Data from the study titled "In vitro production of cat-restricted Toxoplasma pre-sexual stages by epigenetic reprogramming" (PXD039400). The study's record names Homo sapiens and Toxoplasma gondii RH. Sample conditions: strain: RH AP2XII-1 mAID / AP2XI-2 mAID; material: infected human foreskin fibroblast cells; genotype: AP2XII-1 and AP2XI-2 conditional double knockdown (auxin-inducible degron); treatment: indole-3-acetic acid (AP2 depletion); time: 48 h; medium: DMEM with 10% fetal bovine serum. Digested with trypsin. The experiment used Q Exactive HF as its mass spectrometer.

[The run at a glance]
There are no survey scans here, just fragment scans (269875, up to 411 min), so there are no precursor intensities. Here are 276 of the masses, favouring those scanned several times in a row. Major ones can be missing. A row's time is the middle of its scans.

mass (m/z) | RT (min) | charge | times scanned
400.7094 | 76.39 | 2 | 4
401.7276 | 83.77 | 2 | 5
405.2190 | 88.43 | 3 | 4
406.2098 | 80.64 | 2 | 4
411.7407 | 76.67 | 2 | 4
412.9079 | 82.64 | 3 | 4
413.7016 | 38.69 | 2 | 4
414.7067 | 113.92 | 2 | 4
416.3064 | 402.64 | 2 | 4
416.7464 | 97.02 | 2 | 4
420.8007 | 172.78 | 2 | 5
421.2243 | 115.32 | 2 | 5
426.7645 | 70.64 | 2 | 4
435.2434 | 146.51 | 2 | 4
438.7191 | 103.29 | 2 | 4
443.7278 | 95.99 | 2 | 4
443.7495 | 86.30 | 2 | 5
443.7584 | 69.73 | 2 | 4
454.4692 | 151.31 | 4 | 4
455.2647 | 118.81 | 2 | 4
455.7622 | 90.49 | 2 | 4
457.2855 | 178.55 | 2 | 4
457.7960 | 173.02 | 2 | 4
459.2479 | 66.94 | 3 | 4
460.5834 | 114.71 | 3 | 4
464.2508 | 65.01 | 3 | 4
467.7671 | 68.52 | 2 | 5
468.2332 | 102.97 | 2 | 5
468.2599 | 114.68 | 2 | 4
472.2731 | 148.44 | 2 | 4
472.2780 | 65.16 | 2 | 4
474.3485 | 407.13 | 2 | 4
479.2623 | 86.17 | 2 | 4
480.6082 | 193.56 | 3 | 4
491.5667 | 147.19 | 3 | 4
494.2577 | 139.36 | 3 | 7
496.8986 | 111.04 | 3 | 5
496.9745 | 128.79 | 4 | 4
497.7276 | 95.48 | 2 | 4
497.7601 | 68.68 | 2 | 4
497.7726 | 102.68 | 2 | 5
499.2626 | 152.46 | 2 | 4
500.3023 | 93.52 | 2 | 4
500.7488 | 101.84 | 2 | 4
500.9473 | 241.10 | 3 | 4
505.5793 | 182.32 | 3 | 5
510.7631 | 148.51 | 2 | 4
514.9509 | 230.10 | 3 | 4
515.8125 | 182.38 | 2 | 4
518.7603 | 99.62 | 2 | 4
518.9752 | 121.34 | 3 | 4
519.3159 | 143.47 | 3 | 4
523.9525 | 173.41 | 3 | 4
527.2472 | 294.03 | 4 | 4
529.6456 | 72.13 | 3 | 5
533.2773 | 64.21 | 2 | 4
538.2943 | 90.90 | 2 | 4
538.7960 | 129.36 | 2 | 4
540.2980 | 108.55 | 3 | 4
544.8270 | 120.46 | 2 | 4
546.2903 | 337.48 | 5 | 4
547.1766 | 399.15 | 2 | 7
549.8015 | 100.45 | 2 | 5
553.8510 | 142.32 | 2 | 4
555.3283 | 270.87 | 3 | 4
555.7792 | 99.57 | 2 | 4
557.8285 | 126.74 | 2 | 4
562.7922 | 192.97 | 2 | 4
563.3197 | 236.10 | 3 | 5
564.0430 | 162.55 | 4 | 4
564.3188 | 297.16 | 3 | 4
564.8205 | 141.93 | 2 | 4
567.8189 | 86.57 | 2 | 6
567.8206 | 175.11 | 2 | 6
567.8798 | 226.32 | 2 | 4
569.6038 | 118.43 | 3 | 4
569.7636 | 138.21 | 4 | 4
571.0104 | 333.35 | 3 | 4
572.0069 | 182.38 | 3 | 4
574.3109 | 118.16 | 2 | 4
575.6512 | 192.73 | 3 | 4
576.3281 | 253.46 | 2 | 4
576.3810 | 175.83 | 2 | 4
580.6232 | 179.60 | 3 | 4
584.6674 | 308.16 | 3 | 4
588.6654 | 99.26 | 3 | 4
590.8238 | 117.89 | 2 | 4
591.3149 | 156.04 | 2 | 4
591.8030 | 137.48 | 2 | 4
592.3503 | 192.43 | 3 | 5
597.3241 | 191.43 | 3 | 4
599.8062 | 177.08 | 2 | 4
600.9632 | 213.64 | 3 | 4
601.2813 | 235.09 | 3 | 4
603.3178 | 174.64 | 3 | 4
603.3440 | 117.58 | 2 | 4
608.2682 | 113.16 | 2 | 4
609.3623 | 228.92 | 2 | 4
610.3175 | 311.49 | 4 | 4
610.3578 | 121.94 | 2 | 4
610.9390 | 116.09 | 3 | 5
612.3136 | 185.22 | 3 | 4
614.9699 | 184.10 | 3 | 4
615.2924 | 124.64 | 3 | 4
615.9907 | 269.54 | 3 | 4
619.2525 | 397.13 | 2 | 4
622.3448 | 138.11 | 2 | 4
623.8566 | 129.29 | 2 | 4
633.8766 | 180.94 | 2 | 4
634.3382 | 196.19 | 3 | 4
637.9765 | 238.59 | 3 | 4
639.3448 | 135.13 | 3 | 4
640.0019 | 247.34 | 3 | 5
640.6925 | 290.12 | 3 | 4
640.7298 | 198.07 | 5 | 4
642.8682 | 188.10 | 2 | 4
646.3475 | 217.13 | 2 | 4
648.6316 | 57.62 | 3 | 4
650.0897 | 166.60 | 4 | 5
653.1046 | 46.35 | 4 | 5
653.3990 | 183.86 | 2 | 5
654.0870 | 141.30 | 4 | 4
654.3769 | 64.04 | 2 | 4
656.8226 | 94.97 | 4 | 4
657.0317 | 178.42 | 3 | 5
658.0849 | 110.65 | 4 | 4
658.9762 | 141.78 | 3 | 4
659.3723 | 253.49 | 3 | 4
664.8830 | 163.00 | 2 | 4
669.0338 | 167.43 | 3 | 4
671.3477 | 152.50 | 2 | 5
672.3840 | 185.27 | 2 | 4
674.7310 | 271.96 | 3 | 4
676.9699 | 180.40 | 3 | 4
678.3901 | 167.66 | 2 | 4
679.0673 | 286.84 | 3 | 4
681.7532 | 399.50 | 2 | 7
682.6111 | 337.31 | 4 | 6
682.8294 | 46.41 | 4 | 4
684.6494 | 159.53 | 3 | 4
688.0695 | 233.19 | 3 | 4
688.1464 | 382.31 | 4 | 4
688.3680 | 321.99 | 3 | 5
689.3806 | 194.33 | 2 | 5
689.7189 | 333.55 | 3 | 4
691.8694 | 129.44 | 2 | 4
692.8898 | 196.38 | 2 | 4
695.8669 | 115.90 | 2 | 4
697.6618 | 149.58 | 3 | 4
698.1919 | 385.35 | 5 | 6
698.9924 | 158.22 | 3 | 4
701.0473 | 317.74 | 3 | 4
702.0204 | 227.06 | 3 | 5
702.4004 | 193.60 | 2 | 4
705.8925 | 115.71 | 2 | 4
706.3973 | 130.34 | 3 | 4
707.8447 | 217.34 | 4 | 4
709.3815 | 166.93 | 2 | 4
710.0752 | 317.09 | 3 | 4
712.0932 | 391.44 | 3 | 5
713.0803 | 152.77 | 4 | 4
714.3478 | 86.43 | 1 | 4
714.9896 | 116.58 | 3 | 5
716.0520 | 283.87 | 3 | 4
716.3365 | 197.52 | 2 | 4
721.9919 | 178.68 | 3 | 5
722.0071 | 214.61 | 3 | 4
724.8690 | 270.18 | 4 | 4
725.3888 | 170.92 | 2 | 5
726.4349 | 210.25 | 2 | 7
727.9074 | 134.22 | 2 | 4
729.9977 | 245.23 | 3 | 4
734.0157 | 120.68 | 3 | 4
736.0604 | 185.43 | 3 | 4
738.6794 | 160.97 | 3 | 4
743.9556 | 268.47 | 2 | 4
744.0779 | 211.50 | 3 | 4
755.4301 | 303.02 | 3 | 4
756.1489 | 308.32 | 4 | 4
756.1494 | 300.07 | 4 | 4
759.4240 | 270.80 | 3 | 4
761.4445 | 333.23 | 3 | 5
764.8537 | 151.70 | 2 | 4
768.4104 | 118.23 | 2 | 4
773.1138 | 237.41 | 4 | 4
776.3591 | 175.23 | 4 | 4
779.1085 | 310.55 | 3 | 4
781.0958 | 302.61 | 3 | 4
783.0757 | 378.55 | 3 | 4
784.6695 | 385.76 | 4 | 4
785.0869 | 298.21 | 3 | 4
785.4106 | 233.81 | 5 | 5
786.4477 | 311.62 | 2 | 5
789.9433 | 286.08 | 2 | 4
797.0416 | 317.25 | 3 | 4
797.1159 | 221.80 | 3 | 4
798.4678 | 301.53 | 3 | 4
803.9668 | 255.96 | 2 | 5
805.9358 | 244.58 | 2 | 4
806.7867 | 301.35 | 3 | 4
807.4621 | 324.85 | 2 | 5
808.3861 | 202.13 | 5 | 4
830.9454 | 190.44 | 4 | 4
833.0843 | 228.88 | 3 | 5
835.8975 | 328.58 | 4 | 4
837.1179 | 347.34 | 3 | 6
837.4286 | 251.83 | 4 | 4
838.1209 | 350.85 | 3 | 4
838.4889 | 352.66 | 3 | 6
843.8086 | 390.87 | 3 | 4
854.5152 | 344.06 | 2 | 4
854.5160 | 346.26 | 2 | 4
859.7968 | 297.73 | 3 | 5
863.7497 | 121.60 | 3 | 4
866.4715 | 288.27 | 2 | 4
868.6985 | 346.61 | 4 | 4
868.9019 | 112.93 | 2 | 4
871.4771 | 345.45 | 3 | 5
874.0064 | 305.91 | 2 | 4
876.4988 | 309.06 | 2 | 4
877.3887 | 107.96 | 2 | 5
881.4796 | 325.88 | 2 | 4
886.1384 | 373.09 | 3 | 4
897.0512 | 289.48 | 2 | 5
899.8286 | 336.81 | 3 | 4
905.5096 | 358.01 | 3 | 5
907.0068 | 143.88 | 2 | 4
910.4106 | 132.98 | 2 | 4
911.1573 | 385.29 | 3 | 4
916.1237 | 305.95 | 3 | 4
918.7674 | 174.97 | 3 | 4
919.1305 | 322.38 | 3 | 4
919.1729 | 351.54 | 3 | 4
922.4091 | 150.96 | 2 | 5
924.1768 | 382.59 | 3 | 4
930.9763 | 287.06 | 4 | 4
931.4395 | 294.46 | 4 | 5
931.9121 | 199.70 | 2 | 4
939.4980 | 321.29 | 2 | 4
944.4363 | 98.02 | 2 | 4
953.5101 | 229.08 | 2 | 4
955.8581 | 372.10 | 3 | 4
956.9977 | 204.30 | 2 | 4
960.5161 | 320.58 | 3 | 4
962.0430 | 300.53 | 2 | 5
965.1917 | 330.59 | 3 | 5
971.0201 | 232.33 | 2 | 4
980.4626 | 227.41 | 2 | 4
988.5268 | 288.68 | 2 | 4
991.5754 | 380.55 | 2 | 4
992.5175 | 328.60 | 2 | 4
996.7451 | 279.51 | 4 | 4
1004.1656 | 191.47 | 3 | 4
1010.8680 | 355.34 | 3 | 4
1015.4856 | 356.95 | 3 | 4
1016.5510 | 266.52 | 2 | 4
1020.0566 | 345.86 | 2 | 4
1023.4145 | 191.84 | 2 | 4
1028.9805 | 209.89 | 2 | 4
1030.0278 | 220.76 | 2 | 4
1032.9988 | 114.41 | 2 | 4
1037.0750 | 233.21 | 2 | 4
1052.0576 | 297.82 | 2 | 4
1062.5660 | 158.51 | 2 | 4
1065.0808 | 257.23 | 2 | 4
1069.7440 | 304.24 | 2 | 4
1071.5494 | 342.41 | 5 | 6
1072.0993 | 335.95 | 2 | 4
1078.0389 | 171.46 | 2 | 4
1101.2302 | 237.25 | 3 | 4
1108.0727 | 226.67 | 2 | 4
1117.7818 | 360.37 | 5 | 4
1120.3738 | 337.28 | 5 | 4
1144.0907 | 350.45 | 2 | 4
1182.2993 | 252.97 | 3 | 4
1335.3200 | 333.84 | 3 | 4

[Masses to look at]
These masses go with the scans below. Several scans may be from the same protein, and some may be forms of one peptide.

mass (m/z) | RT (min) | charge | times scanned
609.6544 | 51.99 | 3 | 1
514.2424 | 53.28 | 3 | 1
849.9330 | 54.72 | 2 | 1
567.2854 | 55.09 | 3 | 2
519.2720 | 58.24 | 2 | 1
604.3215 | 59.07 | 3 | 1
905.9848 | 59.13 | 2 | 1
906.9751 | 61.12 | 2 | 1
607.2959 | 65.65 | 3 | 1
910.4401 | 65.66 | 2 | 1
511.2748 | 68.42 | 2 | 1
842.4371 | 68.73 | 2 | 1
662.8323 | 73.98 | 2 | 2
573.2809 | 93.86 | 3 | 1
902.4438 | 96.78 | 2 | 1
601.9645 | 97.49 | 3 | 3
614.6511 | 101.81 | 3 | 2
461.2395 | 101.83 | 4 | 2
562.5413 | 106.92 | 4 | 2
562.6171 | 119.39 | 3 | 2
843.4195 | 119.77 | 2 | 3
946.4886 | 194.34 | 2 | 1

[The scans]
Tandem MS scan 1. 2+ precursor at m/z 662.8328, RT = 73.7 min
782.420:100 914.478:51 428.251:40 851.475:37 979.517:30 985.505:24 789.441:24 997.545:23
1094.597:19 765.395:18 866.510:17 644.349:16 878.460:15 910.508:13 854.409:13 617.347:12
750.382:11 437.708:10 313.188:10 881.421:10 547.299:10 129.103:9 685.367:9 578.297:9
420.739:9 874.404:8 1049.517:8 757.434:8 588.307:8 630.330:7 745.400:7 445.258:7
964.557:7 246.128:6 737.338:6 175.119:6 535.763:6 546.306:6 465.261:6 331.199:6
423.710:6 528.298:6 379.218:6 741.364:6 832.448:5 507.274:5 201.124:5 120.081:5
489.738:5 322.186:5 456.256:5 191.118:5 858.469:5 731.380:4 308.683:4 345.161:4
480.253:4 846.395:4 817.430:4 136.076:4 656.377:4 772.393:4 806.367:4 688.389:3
Match: DDPSKPPHLTAF [almost certain, 99%]
Protein: 60S ribosomal protein L3, putative (BN1205_068250, B9PMX8, Toxoplasma gondii)
Fragment matches: imm(F) 120.081; internal PSK 313.188; b8++ 437.708; internal PPHL 445.258; b10-H2O++ 535.763; internal PPHLT 546.306; y5 588.307; internal PSKPPH 644.349; y6 685.367; b7 737.338; y7 782.420; b8 874.404; y8 910.508; y9-H2O 979.517; y9 997.545; y10 1094.597

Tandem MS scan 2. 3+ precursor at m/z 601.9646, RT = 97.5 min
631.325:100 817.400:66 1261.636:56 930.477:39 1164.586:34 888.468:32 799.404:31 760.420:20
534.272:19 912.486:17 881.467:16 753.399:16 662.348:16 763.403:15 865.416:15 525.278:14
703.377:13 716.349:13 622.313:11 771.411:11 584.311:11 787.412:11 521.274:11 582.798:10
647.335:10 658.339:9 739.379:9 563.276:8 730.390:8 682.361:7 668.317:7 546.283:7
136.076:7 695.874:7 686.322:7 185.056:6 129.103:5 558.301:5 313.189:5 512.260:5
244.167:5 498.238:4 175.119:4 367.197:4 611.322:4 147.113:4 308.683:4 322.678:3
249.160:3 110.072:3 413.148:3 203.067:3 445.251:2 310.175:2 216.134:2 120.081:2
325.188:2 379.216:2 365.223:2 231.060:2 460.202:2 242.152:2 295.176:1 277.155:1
Match: DDPSKPPHLTAFMGYK [almost certain, 99%]
Protein: 60S ribosomal protein L3, putative (BN1205_068250, B9PMX8, Toxoplasma gondii)
Fragment matches: imm(H) 110.072; imm(F) 120.081; y1-H2O 129.103; imm(Y) 136.076; y1 147.113; a2 203.067; internal SK 216.134; b2 231.060; internal PSK-H2O 295.176; y2 310.175; internal PSK 313.189; y3 367.197; y4 498.238; y14+++ 525.278; y9++ 534.272; y10++ 582.798; y11-H2O++ 622.313; y11++ 631.325; y6 716.349; y14++ 787.412; y7 817.400; y8 930.477; y10 1164.586; y11 1261.636

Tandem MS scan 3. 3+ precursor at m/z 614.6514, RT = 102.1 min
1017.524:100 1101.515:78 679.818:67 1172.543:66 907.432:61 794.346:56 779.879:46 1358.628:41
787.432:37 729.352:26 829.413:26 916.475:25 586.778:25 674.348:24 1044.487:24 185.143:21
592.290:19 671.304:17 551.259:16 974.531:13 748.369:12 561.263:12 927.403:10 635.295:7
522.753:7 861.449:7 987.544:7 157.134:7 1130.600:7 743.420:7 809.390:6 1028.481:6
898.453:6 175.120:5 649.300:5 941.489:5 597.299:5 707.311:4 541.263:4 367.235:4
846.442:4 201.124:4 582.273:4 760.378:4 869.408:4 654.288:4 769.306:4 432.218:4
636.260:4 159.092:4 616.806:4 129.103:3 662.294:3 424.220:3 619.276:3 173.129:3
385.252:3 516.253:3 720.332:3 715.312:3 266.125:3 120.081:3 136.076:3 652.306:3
Match: ALVTVWAGHLSDEC[Carbamidomethyl]KR [almost certain, 99%]
Protein: 60S ribosomal protein L3, putative (BN1205_068250, B9PMX8, Toxoplasma gondii)
Fragment matches: a2 157.134; imm(W) 159.092; internal VT-CO 173.129; y1 175.120; internal VT 201.124; internal AGH 266.125; b4-H2O 367.235; b4 385.252; y8++ 522.753; y9++ 551.259; y10++ 586.778; y4 592.290; y11-NH3++ 671.304; y11++ 679.818; y5 707.311; y12++ 729.352; y13++ 779.879; y6 794.346; y14++ 829.413; y7 907.432; y8 1044.487; y9 1101.515; y10 1172.543; y11 1358.628

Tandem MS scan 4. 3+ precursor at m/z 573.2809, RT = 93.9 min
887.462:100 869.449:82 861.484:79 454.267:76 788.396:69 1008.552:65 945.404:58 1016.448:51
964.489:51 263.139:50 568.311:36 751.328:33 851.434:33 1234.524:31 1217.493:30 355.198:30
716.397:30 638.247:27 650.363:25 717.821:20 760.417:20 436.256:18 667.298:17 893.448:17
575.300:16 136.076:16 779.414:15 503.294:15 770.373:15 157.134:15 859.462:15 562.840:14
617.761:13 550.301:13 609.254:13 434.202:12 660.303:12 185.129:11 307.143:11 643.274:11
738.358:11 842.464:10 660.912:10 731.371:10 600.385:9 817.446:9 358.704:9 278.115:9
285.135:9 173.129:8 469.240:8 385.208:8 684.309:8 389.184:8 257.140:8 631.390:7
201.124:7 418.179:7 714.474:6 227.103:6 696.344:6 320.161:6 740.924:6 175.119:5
Against scan 3, this peptide measures about 124.11 Da lighter. Shifted by that mass, divided by the ion's charge: that scan's y11 to 1234.524 (y10 here), y11++ to 617.761 (y10++ here), y12++ to 667.298 (y11++ here), y13++ to 717.821 (y12++ here).
Match: ALVTVW[Dioxidation]AGHLSDEC[Carbamidomethyl]K [highly likely, 90%]
Protein: 60S ribosomal protein L3, putative (BN1205_068250, B9PMX8, Toxoplasma gondii)
Fragment matches: a2 157.134; b2 185.129; y2 307.143; internal VW[Dioxidation]A 389.184; y3-H2O 418.179; b11-H2O++ 575.300; y10-NH3++ 609.254; y10++ 617.761; y5 638.247; y11++ 667.298; y12++ 717.821; y6 751.328; y8 945.404; y9 1016.448; y10-NH3 1217.493; y10 1234.524

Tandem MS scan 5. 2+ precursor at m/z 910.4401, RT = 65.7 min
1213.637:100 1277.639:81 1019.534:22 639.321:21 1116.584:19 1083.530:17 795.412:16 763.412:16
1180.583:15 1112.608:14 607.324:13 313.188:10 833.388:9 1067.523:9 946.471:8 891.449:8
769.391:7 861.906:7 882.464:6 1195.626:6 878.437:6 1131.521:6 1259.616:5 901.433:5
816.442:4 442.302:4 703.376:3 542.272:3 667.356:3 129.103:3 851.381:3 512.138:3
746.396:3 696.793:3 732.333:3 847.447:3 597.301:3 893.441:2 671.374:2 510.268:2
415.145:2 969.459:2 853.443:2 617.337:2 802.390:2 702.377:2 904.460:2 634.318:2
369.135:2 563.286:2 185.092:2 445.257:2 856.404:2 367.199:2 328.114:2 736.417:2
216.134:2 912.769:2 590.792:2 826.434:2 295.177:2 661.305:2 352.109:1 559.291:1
Against scan 2, the neutral mass is about 15.99 Da heavier. Recurring here: that scan's y3. Moved by the same mass, divided by the ion's charge: scan 2's y6 to 732.333, y7 to 833.388, y8 to 946.471, y9++ to 542.272, y10 to 1180.583.
Match: DDPSKPPHLTAFM[Oxidation]GYK [almost certain, 99%]
Protein: 60S ribosomal protein L3, putative (BN1205_068250, B9PMX8, Toxoplasma gondii)
Fragment matches: y1-H2O 129.103; internal PSK-H2O 295.177; internal PSK 313.188; b3 328.114; y3 367.199; b4 415.145; internal PPHL 445.257; y9-CH4SO++ 510.268; y9++ 542.272; y10++ 590.792; y5-CH4SO 597.301; y11-CH4SO++ 607.324; internal PPHLTA 617.337; y11++ 639.321; y5 661.305; internal PHLTAF 667.356; y12-CH4SO++ 671.374; y12++ 703.376; y6 732.333; y14-CH4SO++ 763.412; y7-CH4SO 769.391; y14++ 795.412; y7 833.388; b8-H2O 856.404; precursor-CH4SO++ 878.437; precursor-H2O++ 901.433; y8 946.471; y9-CH4SO 1019.534; y9 1083.530; y10-CH4SO 1116.584; y10 1180.583; y11-CH4SO 1213.637; y11-H2O 1259.616; y11 1277.639

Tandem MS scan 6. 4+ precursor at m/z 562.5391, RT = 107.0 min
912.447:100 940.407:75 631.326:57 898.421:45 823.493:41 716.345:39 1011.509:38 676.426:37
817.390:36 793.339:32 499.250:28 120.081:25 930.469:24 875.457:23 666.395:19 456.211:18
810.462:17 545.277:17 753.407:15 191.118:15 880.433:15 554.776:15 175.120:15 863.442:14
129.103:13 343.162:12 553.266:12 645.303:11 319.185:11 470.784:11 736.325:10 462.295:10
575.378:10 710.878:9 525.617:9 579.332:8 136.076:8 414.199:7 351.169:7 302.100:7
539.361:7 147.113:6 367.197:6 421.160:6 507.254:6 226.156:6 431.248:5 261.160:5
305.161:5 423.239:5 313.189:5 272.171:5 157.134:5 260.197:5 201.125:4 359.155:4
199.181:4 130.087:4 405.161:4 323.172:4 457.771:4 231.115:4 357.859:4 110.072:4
Relative to scan 2, this peptide measures about 443.26 Da heavier. Shared peaks include that scan's y1, y3, y6, y7, y8 and y11++.
Match: AFPKDDPSKPPHLTAFMGYK [highly likely, 90%]
Protein: 60S ribosomal protein L3, putative (BN1205_068250, B9PMX8, Toxoplasma gondii)
Fragment matches: imm(H) 110.072; imm(F) 120.081; y1-H2O 129.103; y1-NH3 130.087; imm(Y) 136.076; y1 147.113; a2 191.118; internal PSK 313.189; internal KDD 359.155; y3 367.197; internal PKDD 456.211; internal PKDDP 553.266; y11++ 631.326; y5 645.303; y6 716.345; y7 817.390; b16++ 875.457; y8-H2O 912.447; y8 930.469

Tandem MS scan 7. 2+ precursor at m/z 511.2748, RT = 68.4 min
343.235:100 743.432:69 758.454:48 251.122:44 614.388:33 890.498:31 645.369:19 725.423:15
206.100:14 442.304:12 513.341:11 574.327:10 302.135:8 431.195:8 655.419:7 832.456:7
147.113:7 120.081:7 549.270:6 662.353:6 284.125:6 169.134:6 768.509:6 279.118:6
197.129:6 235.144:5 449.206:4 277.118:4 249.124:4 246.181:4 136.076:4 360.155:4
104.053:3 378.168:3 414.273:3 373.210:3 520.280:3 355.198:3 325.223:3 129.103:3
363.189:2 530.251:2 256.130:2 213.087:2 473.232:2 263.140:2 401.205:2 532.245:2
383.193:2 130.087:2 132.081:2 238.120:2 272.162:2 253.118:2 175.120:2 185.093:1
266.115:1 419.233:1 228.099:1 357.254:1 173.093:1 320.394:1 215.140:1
Match: MFETAVPVK [almost certain, 99%]
Protein: 60S ribosomal protein L3, putative (BN1205_068250, B9PMX8, Toxoplasma gondii)
Fragment matches: imm(M) 104.053; imm(F) 120.081; y1-H2O 129.103; y1-NH3 130.087; y1 147.113; internal VP-CO 169.134; internal TA 173.093; internal VP 197.129; y2 246.181; internal FE-CO 249.124; a2 251.122; internal TAV 272.162; internal FE 277.118; b2 279.118; internal ETA-H2O 284.125; internal ETA 302.135; y3-H2O 325.223; y3 343.235; internal FET-H2O 360.155; internal FET 378.168; internal ETAV 401.205; y4 442.304; internal FETA 449.206; y5 513.341; y6 614.388; y7-H2O 725.423; y7 743.432; y8 890.498
Looks chimeric with: TSGIIWSEK (2+), giving y3 363.189; y4 549.270; y5 662.353; y7 832.456

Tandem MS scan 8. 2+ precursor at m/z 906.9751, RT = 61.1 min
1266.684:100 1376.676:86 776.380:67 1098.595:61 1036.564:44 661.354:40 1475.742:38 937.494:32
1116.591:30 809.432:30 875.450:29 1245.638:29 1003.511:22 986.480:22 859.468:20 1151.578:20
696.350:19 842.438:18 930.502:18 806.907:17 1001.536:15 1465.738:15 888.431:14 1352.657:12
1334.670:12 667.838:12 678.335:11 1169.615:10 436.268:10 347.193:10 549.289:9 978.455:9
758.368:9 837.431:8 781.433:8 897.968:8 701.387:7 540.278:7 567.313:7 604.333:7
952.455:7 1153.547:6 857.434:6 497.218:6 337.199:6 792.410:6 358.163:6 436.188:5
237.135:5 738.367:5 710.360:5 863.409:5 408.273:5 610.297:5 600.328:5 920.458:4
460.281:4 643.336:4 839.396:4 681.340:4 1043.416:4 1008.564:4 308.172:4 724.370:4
Match: KAHVMEIQVN[Deamidated]GGSIAEK selected as M+1 [highly likely, 90%]
Protein: 60S ribosomal protein L3, putative (BN1205_068250, B9PMX8, Toxoplasma gondii)
Fragment matches: internal HV 237.135; internal AHV 308.172; b3 337.199; y3 347.193; a4 408.273; b4 436.268; y4 460.281; internal HVME 497.218; b5 567.313; y6 604.333; y7-H2O 643.336; y7 661.354; b13-H2O++ 667.838; b6-H2O 678.335; b6 696.350; b14-H2O++ 724.370; y14++ 738.367; y8-H2O 758.368; y8 776.380; b7-NH3 792.410; y15++ 806.907; b7 809.432; y9-H2O 857.434; y9 875.450; precursor-NH3++ 897.968; b8-NH3 920.458; b8 937.494; y10-NH3 986.480; y10 1003.511; a9 1008.564; b9 1036.564; y11-H2O 1098.595; y11 1116.591; b10 1151.578; y12 1245.638; b13-H2O 1334.670; b13 1352.657; y13 1376.676; b14 1465.738; y14 1475.742

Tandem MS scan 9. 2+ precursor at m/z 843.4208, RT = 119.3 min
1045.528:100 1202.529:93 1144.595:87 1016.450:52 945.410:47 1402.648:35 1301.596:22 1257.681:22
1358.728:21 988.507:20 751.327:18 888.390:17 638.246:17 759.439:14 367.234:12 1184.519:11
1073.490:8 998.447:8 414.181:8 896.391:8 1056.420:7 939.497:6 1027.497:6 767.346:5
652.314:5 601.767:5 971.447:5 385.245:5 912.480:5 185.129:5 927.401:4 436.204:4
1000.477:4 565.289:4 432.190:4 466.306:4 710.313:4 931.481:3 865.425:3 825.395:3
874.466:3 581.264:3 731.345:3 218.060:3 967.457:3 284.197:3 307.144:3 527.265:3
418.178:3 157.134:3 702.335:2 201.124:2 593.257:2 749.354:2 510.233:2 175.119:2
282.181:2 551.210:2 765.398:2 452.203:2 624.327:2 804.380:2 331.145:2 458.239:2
Compared with scan 4, the neutral mass is about 31.99 Da lighter. Recurring here: scan 4's b2, y2, y5, y6, y8 and y9. Shifted by that mass, divided by the ion's charge: scan 4's y10 to 1202.529, y10++ to 601.767.
Match: ALVTVWAGHLSDEC[Carbamidomethyl]K [almost certain, 99%]
Protein: 60S ribosomal protein L3, putative (BN1205_068250, B9PMX8, Toxoplasma gondii)
Fragment matches: a2 157.134; b2 185.129; internal VT 201.124; b3 284.197; y2 307.144; b4-H2O 367.234; b4 385.245; y3-H2O 418.178; internal WAGH 452.203; internal TVWA 458.239; b5-H2O 466.306; y4 551.210; y10-NH3++ 593.257; y10++ 601.767; y5 638.246; y6 751.327; y7 888.390; y8-H2O 927.401; y8 945.410; y9 1016.450; y10-H2O 1184.519; y10 1202.529; y11 1301.596; y12 1402.648

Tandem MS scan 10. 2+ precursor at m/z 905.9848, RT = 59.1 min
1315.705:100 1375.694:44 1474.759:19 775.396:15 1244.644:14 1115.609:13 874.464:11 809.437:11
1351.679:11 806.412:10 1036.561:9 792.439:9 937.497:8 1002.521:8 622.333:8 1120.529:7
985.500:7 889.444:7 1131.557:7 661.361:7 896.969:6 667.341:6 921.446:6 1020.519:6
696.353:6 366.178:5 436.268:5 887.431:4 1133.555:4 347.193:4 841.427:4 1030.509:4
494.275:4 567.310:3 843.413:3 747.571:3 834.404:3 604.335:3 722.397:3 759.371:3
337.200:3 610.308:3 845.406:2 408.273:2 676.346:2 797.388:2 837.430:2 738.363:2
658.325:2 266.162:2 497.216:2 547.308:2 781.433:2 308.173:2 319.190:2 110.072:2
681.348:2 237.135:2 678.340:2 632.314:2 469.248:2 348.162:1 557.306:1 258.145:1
Match: KAHVMEIQVNGGSIAEK [almost certain, 99%]
Protein: 60S ribosomal protein L3, putative (BN1205_068250, B9PMX8, Toxoplasma gondii)
Fragment matches: imm(H) 110.072; internal HV 237.135; y2-H2O 258.145; internal AHV 308.173; b3-H2O 319.190; b3 337.200; y3 347.193; a4 408.273; b4 436.268; b8++ 469.248; internal HVME 497.216; y5 547.308; b5 567.310; y6 604.335; y7 661.361; b13-H2O++ 667.341; b13++ 676.346; b6-H2O 678.340; b6 696.353; y8 775.396; y15++ 806.412; b7 809.437; y9 874.464; precursor-H2O++ 896.969; b8 937.497; y10-NH3 985.500; y10 1002.521; b9 1036.561; y11 1115.609; y12 1244.644; b13 1351.679; y13 1375.694; y14 1474.759

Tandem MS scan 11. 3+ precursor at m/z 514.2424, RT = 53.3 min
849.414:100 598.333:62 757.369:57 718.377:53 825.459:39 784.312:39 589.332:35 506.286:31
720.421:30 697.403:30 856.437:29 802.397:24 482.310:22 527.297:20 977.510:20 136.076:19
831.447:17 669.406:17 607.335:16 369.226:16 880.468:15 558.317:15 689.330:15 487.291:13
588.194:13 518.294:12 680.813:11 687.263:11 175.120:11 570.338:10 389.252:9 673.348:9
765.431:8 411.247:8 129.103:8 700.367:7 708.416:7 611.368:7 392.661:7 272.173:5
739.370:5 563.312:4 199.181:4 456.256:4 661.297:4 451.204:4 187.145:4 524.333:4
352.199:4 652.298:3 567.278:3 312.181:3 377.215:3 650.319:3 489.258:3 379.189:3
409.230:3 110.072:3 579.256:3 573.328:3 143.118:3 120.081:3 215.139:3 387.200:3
Match: YGDNNKMEAELTR [almost certain, 99%]
Protein: 60S ribosomal protein L3, putative (BN1205_068250, B9PMX8, Toxoplasma gondii)
Fragment matches: imm(Y) 136.076; y1 175.120; y3 389.252; y8++ 489.258; y4 518.294; y5 589.332; y11-NH3++ 652.298; y12-NH3++ 680.813; y12++ 689.330; y6-H2O 700.367; y6 718.377; y7 849.414; y8 977.510

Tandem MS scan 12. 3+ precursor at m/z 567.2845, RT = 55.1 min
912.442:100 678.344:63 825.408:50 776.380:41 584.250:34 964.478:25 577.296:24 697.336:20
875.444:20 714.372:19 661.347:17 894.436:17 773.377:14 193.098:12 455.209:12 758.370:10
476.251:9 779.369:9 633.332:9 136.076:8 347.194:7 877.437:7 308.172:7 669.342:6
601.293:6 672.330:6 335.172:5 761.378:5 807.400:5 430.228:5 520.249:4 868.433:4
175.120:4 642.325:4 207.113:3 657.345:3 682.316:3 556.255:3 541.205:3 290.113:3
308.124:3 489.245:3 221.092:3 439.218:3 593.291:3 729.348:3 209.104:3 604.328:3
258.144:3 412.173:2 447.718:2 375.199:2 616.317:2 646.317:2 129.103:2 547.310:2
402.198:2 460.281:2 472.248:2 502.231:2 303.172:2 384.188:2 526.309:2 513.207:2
Compared with scan 10, this peptide measures about 111.12 Da lighter. The peaks in common include that scan's y3, y5, y6 and y7.
Match: AHVM[Oxidation]EIQVN[Deamidated]GGSIAEK [almost certain, 99%]
Protein: 60S ribosomal protein L3, putative (BN1205_068250, B9PMX8, Toxoplasma gondii)
Fragment matches: y1-H2O 129.103; b2 209.104; y2-H2O 258.144; b3 308.172; y3 347.194; b4 455.209; y4 460.281; b9++ 520.249; y5 547.310; a5 556.255; b5 584.250; y6 604.328; y7 661.347; a6 669.342; b6 697.336; y8-H2O 758.370; y8 776.380; y9 875.444

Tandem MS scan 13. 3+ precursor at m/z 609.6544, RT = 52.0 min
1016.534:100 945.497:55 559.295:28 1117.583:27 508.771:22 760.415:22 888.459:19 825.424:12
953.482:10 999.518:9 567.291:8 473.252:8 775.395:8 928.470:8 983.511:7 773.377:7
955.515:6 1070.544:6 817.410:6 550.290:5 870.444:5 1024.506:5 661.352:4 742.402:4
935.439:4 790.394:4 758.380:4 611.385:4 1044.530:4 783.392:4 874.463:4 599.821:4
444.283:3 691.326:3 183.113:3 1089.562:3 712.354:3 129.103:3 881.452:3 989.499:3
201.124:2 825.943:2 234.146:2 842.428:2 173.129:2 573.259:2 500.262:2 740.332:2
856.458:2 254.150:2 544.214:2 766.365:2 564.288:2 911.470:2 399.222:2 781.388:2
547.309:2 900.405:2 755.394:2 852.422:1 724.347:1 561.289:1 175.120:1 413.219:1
Against scan 10, the neutral mass is about 15.99 Da heavier. Recurring here: that scan's y5, y7, y8 and y9. Shifted by that mass: that scan's b7 to 825.424, b8 to 953.482.
Match: KAHVM[Oxidation]EIQVNGGSIAEK [highly likely, 90%]
Protein: 60S ribosomal protein L3, putative (BN1205_068250, B9PMX8, Toxoplasma gondii)
Fragment matches: y1-H2O 129.103; b2-NH3 183.113; b7++ 413.219; y5 547.309; y7 661.352; y8 775.395; b7 825.424; y9-H2O 856.458; y9 874.463; b8 953.482

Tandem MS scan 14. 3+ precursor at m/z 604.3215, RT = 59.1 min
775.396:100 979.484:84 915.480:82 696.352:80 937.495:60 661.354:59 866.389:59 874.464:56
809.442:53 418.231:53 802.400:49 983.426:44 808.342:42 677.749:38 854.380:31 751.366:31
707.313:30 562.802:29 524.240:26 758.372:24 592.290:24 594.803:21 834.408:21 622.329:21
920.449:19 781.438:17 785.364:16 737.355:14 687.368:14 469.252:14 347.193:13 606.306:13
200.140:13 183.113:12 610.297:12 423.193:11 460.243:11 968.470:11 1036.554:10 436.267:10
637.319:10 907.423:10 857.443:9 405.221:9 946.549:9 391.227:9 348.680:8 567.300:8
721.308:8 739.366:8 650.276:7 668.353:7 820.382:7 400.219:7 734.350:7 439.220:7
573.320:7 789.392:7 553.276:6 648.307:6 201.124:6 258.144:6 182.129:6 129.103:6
The same neutral mass as scan 10, in a different charge state and at about the same time. Shared peaks include scan 10's b7, b8, b8++, b9, y3, y7, y8 and y9.
Match: KAHVMEIQVNGGSIAEK [almost certain, 99%]
Protein: 60S ribosomal protein L3, putative (BN1205_068250, B9PMX8, Toxoplasma gondii)
Fragment matches: y1-H2O 129.103; b2-H2O 182.129; b2-NH3 183.113; b2 200.140; y2-H2O 258.144; y3 347.193; b6++ 348.680; b7++ 405.221; b4 436.267; b8-H2O++ 460.243; b8++ 469.252; y7 661.354; a6 668.353; b6 696.352; y8-NH3 758.372; y8 775.396; a7 781.438; b7 809.442; y9-NH3 857.443; y9 874.464; b8 937.495; b9 1036.554
Looks chimeric with: QVLDNLTM[Oxidation]EK (2+), giving y3 423.193; y4 524.240; y6 751.366; y7 866.389; y8 979.484

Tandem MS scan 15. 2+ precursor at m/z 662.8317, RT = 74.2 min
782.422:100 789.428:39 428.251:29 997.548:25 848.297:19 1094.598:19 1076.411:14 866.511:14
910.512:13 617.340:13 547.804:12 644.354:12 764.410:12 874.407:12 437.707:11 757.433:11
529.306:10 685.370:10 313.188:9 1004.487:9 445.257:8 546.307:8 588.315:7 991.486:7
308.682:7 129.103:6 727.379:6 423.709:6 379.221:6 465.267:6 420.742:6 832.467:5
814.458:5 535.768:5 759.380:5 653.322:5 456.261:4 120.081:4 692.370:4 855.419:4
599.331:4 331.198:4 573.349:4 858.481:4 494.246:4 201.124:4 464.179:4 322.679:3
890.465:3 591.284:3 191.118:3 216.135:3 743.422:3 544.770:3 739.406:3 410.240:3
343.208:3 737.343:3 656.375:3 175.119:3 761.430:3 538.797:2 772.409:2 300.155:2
Same precursor as scan 1. The peaks in common include scan 1's b8, b8++, y5, y6, y7, y8, y9 and y10.
Match: DDPSKPPHLTAF [almost certain, 99%]
Protein: 60S ribosomal protein L3, putative (BN1205_068250, B9PMX8, Toxoplasma gondii)
Fragment matches: imm(F) 120.081; internal SK 216.135; internal PSK 313.188; internal PSKP 410.240; b8++ 437.707; internal PPHL 445.257; b9++ 494.246; b10-H2O++ 535.768; y10-H2O++ 538.797; b10++ 544.770; internal PPHLT 546.307; y10++ 547.804; y5 588.315; internal PPHLTA 617.340; internal PSKPPH 644.354; y6 685.370; b7 737.343; y7-H2O 764.410; y7 782.422; b8 874.407; y8 910.512; y9 997.548; y10 1094.598

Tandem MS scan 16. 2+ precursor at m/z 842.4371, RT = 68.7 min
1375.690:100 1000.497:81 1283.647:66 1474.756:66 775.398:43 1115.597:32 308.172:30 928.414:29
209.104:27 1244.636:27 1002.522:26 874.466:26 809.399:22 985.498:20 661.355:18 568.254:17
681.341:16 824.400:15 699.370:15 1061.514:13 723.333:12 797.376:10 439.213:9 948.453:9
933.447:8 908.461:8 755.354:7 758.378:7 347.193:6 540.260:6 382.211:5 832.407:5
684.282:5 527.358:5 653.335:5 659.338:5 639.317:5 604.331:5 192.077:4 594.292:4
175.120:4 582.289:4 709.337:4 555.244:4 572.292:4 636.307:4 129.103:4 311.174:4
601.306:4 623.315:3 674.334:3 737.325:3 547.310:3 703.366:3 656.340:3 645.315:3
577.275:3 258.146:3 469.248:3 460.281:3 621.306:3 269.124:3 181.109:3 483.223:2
Match: AHVMEIQVNGGSIAEK selected as M+1 [almost certain, 99%]
Protein: 60S ribosomal protein L3, putative (BN1205_068250, B9PMX8, Toxoplasma gondii)
Fragment matches: y1-H2O 129.103; a2 181.109; b2 209.104; y2-H2O 258.146; b3 308.172; y3 347.193; b4 439.213; y4 460.281; a5 540.260; y5 547.310; b5 568.254; y6 604.331; y7 661.355; b6 681.341; y8-NH3 758.378; y8 775.398; b7 809.399; y9 874.466; b8 908.461; y10-NH3 985.498; y10 1002.522; b10-H2O 1061.514; y11 1115.597; y12 1244.636; y13 1375.690; y14 1474.756

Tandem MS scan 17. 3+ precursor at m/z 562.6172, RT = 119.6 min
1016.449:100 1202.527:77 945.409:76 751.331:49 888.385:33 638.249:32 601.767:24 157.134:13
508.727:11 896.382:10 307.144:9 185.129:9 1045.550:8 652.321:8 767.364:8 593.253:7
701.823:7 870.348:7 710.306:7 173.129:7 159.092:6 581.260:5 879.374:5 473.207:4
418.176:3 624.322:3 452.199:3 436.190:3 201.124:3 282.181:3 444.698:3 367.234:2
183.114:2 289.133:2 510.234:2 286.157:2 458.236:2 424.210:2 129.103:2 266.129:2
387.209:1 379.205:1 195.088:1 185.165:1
The same neutral mass as scan 9, in a different charge state and at about the same time. Recurring here: scan 9's y2, y5, y6, y7, y8, y9, y10 and y10++.
Match: ALVTVWAGHLSDEC[Carbamidomethyl]K [almost certain, 99%]
Protein: 60S ribosomal protein L3, putative (BN1205_068250, B9PMX8, Toxoplasma gondii)
Fragment matches: y1-H2O 129.103; a2 157.134; imm(W) 159.092; internal VT-CO 173.129; internal VT-H2O 183.114; b2 185.129; internal GH 195.088; internal VT 201.124; internal VW 286.157; y2-H2O 289.133; y2 307.144; b4-H2O 367.234; y3-H2O 418.176; y3 436.190; y7++ 444.698; y8++ 473.207; y9++ 508.727; y10-NH3++ 593.253; y10++ 601.767; y5 638.249; y12++ 701.823; y6 751.331; y7 888.385; y8 945.409; y9 1016.449; y10 1202.527

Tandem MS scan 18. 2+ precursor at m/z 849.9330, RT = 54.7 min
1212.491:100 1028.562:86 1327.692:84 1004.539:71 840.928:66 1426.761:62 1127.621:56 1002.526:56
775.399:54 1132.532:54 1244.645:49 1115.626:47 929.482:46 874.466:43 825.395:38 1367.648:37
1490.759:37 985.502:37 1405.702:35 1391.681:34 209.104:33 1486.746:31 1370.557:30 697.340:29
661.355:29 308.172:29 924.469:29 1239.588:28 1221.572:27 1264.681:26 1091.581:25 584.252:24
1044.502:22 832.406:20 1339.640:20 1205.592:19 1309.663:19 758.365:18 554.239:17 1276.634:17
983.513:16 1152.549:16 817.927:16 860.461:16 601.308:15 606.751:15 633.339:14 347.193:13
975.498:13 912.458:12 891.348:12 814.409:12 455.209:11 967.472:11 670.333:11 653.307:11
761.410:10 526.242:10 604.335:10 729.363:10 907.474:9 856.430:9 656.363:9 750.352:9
Against scan 12, the neutral mass is about 0.98 Da lighter. The peaks in common include that scan's b2, b3, b4, b5, b6, y3, y6 and y7. Moved by the same mass: that scan's y8 to 775.399, y9 to 874.466.
Match: AHVM[Oxidation]EIQVNGGSIAEK [almost certain, 99%]
Protein: 60S ribosomal protein L3, putative (BN1205_068250, B9PMX8, Toxoplasma gondii)
Fragment matches: b2 209.104; b3 308.172; y3 347.193; b4 455.209; b5 584.252; y6 604.335; b6-CH4SO 633.339; y7 661.355; b6 697.340; y8-NH3 758.365; y8 775.399; y15++ 814.409; precursor-CH4SO++ 817.927; b7 825.395; precursor-H2O++ 840.928; b8-CH4SO 860.461; y9 874.466; b8 924.469; y10-NH3 985.502; y10 1002.526; b11 1152.549; b12-H2O 1221.572; b12 1239.588; y12 1244.645; y13-CH4SO 1327.692; y13 1391.681; b14-H2O 1405.702; y14-CH4SO 1426.761; y14 1490.759
Looks chimeric with: NVSEELDRTPPEVSK (2+), giving y6 656.363; b9 1044.502; b12 1367.648; y13 1486.746

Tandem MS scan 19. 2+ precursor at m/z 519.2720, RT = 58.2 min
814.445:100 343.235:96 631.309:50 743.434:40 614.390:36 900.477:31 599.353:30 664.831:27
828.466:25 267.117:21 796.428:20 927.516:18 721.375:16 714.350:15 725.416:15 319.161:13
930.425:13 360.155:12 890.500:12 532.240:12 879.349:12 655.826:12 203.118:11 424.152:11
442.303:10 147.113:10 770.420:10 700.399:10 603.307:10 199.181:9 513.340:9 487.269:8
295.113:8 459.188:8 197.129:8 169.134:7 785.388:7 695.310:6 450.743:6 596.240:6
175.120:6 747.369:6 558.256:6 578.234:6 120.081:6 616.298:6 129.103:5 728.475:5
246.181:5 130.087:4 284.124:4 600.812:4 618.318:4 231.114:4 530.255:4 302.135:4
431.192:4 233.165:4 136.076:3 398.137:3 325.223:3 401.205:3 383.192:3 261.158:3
Relative to scan 7, the neutral mass is about 15.99 Da heavier. Shared peaks include scan 7's y1, y2, y3, y4, y5, y6, y7 and y8. Moved by the same mass: scan 7's b2 to 295.113.
Match: M[Oxidation]FETAVPVK [almost certain, 99%]
Protein: 60S ribosomal protein L3, putative (BN1205_068250, B9PMX8, Toxoplasma gondii)
Fragment matches: imm(F) 120.081; y1-H2O 129.103; y1-NH3 130.087; y1 147.113; b2-CH4SO 231.114; y2 246.181; a2 267.117; internal ETA-H2O 284.124; b2 295.113; internal ETA 302.135; y3-H2O 325.223; y3 343.235; b3-CH4SO 360.155; internal ETAV 401.205; b3 424.152; y4 442.303; precursor-CH4SO++ 487.269; y5 513.340; b5-CH4SO 532.240; b5-H2O 578.234; b5 596.240; y6 614.390; b6-CH4SO 631.309; b6 695.310; y7-H2O 725.416; y7 743.434; y8 890.500

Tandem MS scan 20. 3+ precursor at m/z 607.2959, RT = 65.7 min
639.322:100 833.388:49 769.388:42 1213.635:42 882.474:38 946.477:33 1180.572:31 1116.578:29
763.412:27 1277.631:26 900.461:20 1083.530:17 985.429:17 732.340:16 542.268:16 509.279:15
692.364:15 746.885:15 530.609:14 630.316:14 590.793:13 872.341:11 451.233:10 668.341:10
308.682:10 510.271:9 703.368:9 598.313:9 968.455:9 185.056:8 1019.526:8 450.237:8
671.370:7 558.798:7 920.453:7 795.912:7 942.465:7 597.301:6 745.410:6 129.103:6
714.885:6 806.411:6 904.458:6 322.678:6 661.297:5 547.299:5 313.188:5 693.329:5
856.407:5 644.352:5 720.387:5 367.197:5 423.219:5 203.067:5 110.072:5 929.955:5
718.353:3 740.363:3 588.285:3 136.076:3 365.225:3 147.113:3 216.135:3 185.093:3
The same neutral mass as scan 5, at another charge and at about the same time. The peaks in common include scan 5's y8, y9, y9++, y10, y10++, y11, y11++ and y12++.
Match: DDPSKPPHLTAFM[Oxidation]GYK [almost certain, 99%]
Protein: 60S ribosomal protein L3, putative (BN1205_068250, B9PMX8, Toxoplasma gondii)
Fragment matches: imm(H) 110.072; y1-H2O 129.103; imm(Y) 136.076; y1 147.113; internal PS 185.093; a2 203.067; internal SK 216.135; internal PSK 313.188; y3 367.197; y4-CH4SO 450.237; y9-CH4SO++ 510.271; y14+++ 530.609; y9++ 542.268; y10-CH4SO++ 558.798; y10++ 590.793; y5-CH4SO 597.301; y11-H2O++ 630.316; y11++ 639.322; internal PSKPPH 644.352; y5 661.297; y6-CH4SO 668.341; y12-CH4SO++ 671.370; y12++ 703.368; y13-CH4SO++ 714.885; y6 732.340; y13++ 746.885; y7-CH4SO 769.388; y7 833.388; b8-H2O 856.407; y8-CH4SO 882.474; y8 946.477; y9-CH4SO 1019.526; y9 1083.530; y10-CH4SO 1116.578; y10 1180.572; y11-CH4SO 1213.635; y11 1277.631

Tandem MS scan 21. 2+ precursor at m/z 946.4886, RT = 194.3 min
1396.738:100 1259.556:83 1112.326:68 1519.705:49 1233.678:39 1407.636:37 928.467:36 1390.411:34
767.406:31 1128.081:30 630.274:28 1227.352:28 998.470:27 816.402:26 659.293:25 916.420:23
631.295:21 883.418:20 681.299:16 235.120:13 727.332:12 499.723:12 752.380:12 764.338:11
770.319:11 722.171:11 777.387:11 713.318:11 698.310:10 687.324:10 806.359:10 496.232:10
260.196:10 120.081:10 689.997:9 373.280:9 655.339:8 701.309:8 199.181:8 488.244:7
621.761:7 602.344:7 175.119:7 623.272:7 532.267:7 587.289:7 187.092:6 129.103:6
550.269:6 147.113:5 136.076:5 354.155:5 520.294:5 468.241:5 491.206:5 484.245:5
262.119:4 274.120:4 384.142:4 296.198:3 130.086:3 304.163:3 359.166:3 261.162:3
Match: GGFPHYGTVNNDFLLLK [almost certain, 99%]
Protein: 60S ribosomal protein L3, putative (BN1205_068250, B9PMX8, Toxoplasma gondii)
Fragment matches: imm(F) 120.081; y1-H2O 129.103; y1-NH3 130.086; imm(Y) 136.076; y1 147.113; internal PH 235.120; y2 260.196; internal FL 261.162; b3 262.119; b4 359.166; y3 373.280; b5 496.232; b12-NH3++ 621.761; b12++ 630.274; a6 631.295; b6 659.293; b7-H2O 698.310; y13++ 767.406; b9 916.420; y11 1233.678; b12 1259.556; y12 1396.738; b14 1519.705

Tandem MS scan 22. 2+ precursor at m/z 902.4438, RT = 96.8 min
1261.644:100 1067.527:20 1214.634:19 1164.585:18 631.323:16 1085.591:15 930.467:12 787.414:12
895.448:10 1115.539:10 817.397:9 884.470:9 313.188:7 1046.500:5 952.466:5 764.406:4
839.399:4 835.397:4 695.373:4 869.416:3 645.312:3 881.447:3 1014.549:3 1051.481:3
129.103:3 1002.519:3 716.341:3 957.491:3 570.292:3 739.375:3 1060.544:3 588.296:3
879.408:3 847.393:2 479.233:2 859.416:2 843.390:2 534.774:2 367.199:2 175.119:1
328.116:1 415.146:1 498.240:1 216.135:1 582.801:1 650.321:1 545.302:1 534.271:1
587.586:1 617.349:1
The same neutral mass as scan 2, in a different charge state. The peaks in common include scan 2's y7, y8, y9++, y10, y10++, y11, y11++ and y14++.
Match: DDPSKPPHLTAFMGYK [almost certain, 99%]
Protein: 60S ribosomal protein L3, putative (BN1205_068250, B9PMX8, Toxoplasma gondii)
Fragment matches: y1-H2O 129.103; internal SK 216.135; internal PSK 313.188; b3 328.116; y3 367.199; b4 415.146; y4 498.240; y9++ 534.271; y10++ 582.801; y11++ 631.323; y5 645.312; y12++ 695.373; y6 716.341; y14++ 787.414; y7 817.397; y8 930.467; y9 1067.527; y10 1164.585; y11 1261.644

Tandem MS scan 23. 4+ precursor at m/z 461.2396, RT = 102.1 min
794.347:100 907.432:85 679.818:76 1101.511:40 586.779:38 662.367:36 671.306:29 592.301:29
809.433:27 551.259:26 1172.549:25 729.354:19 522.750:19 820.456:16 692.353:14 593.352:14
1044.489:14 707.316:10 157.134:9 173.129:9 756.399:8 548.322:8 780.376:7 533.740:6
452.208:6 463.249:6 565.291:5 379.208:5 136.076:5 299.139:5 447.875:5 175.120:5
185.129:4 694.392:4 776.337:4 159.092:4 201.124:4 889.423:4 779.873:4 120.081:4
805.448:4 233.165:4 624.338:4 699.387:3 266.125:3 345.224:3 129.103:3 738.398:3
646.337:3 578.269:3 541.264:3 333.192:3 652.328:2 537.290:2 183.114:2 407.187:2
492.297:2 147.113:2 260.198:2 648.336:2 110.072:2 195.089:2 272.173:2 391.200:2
The same neutral mass as scan 3, at another charge and at about the same time. Recurring here: that scan's y8++, y9, y9++, y10, y10++, y11++, y12++ and y13++.
Match: ALVTVWAGHLSDEC[Carbamidomethyl]KR [almost certain, 99%]
Protein: 60S ribosomal protein L3, putative (BN1205_068250, B9PMX8, Toxoplasma gondii)
Fragment matches: imm(H) 110.072; a2 157.134; imm(W) 159.092; internal VT-CO 173.129; y1 175.120; internal VT-H2O 183.114; b2 185.129; internal GH 195.089; internal VT 201.124; internal AGH 266.125; internal AGHL 379.208; internal WAGH 452.208; y3 463.249; y8++ 522.750; y9++ 551.259; y10-NH3++ 578.269; y10++ 586.779; y11-NH3++ 671.306; y11++ 679.818; y5 707.316; y12++ 729.354; y6-H2O 776.337; y13++ 779.873; y13++ isotope 780.376; y6 794.347; y7-H2O 889.423; y7 907.432; y8 1044.489; y9 1101.511; y10 1172.549

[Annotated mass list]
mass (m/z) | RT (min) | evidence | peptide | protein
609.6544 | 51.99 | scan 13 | KAHVM[Oxidation]EIQVNGGSIAEK | 60S ribosomal protein L3, putative (B9PMX8)
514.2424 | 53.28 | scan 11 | YGDNNKMEAELTR | 60S ribosomal protein L3, putative (B9PMX8)
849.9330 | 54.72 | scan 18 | AHVM[Oxidation]EIQVNGGSIAEK | 60S ribosomal protein L3, putative (B9PMX8)
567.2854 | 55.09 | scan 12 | AHVM[Oxidation]EIQVN[Deamidated]GGSIAEK | 60S ribosomal protein L3, putative (B9PMX8)
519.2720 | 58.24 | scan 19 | M[Oxidation]FETAVPVK | 60S ribosomal protein L3, putative (B9PMX8)
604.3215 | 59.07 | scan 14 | KAHVMEIQVNGGSIAEK | 60S ribosomal protein L3, putative (B9PMX8)
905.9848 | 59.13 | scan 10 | KAHVMEIQVNGGSIAEK | 60S ribosomal protein L3, putative (B9PMX8)
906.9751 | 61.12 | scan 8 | KAHVMEIQVN[Deamidated]GGSIAEK selected as M+1 | 60S ribosomal protein L3, putative (B9PMX8)
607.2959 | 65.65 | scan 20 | DDPSKPPHLTAFM[Oxidation]GYK | 60S ribosomal protein L3, putative (B9PMX8)
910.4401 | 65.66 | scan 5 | DDPSKPPHLTAFM[Oxidation]GYK | 60S ribosomal protein L3, putative (B9PMX8)
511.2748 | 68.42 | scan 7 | MFETAVPVK | 60S ribosomal protein L3, putative (B9PMX8)
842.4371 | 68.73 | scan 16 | AHVMEIQVNGGSIAEK selected as M+1 | 60S ribosomal protein L3, putative (B9PMX8)
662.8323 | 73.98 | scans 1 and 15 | DDPSKPPHLTAF | 60S ribosomal protein L3, putative (B9PMX8)
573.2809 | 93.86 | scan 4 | ALVTVW[Dioxidation]AGHLSDEC[Carbamidomethyl]K | 60S ribosomal protein L3, putative (B9PMX8)
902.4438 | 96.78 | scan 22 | DDPSKPPHLTAFMGYK | 60S ribosomal protein L3, putative (B9PMX8)
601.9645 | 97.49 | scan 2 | DDPSKPPHLTAFMGYK | 60S ribosomal protein L3, putative (B9PMX8)
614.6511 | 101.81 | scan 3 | ALVTVWAGHLSDEC[Carbamidomethyl]KR | 60S ribosomal protein L3, putative (B9PMX8)
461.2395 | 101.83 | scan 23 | ALVTVWAGHLSDEC[Carbamidomethyl]KR | 60S ribosomal protein L3, putative (B9PMX8)
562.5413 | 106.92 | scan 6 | AFPKDDPSKPPHLTAFMGYK | 60S ribosomal protein L3, putative (B9PMX8)
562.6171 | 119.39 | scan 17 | ALVTVWAGHLSDEC[Carbamidomethyl]K | 60S ribosomal protein L3, putative (B9PMX8)
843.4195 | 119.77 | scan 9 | ALVTVWAGHLSDEC[Carbamidomethyl]K | 60S ribosomal protein L3, putative (B9PMX8)
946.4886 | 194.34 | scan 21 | GGFPHYGTVNNDFLLLK | 60S ribosomal protein L3, putative (B9PMX8)

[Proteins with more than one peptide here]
- Scans 1, 2, 3, 4, 5, 6, 7, 8, 9, 10, 11, 12, 13, 14, 15, 16, 17, 18, 19, 20, 21, 22 and 23: 10 peptides of 60S ribosomal protein L3, putative (BN1205_068250, B9PMX8, Toxoplasma gondii). These scans cover residues 31-50, 101-116, 137-149, 174-190, 197-205 and 308-324 of its 389 residues.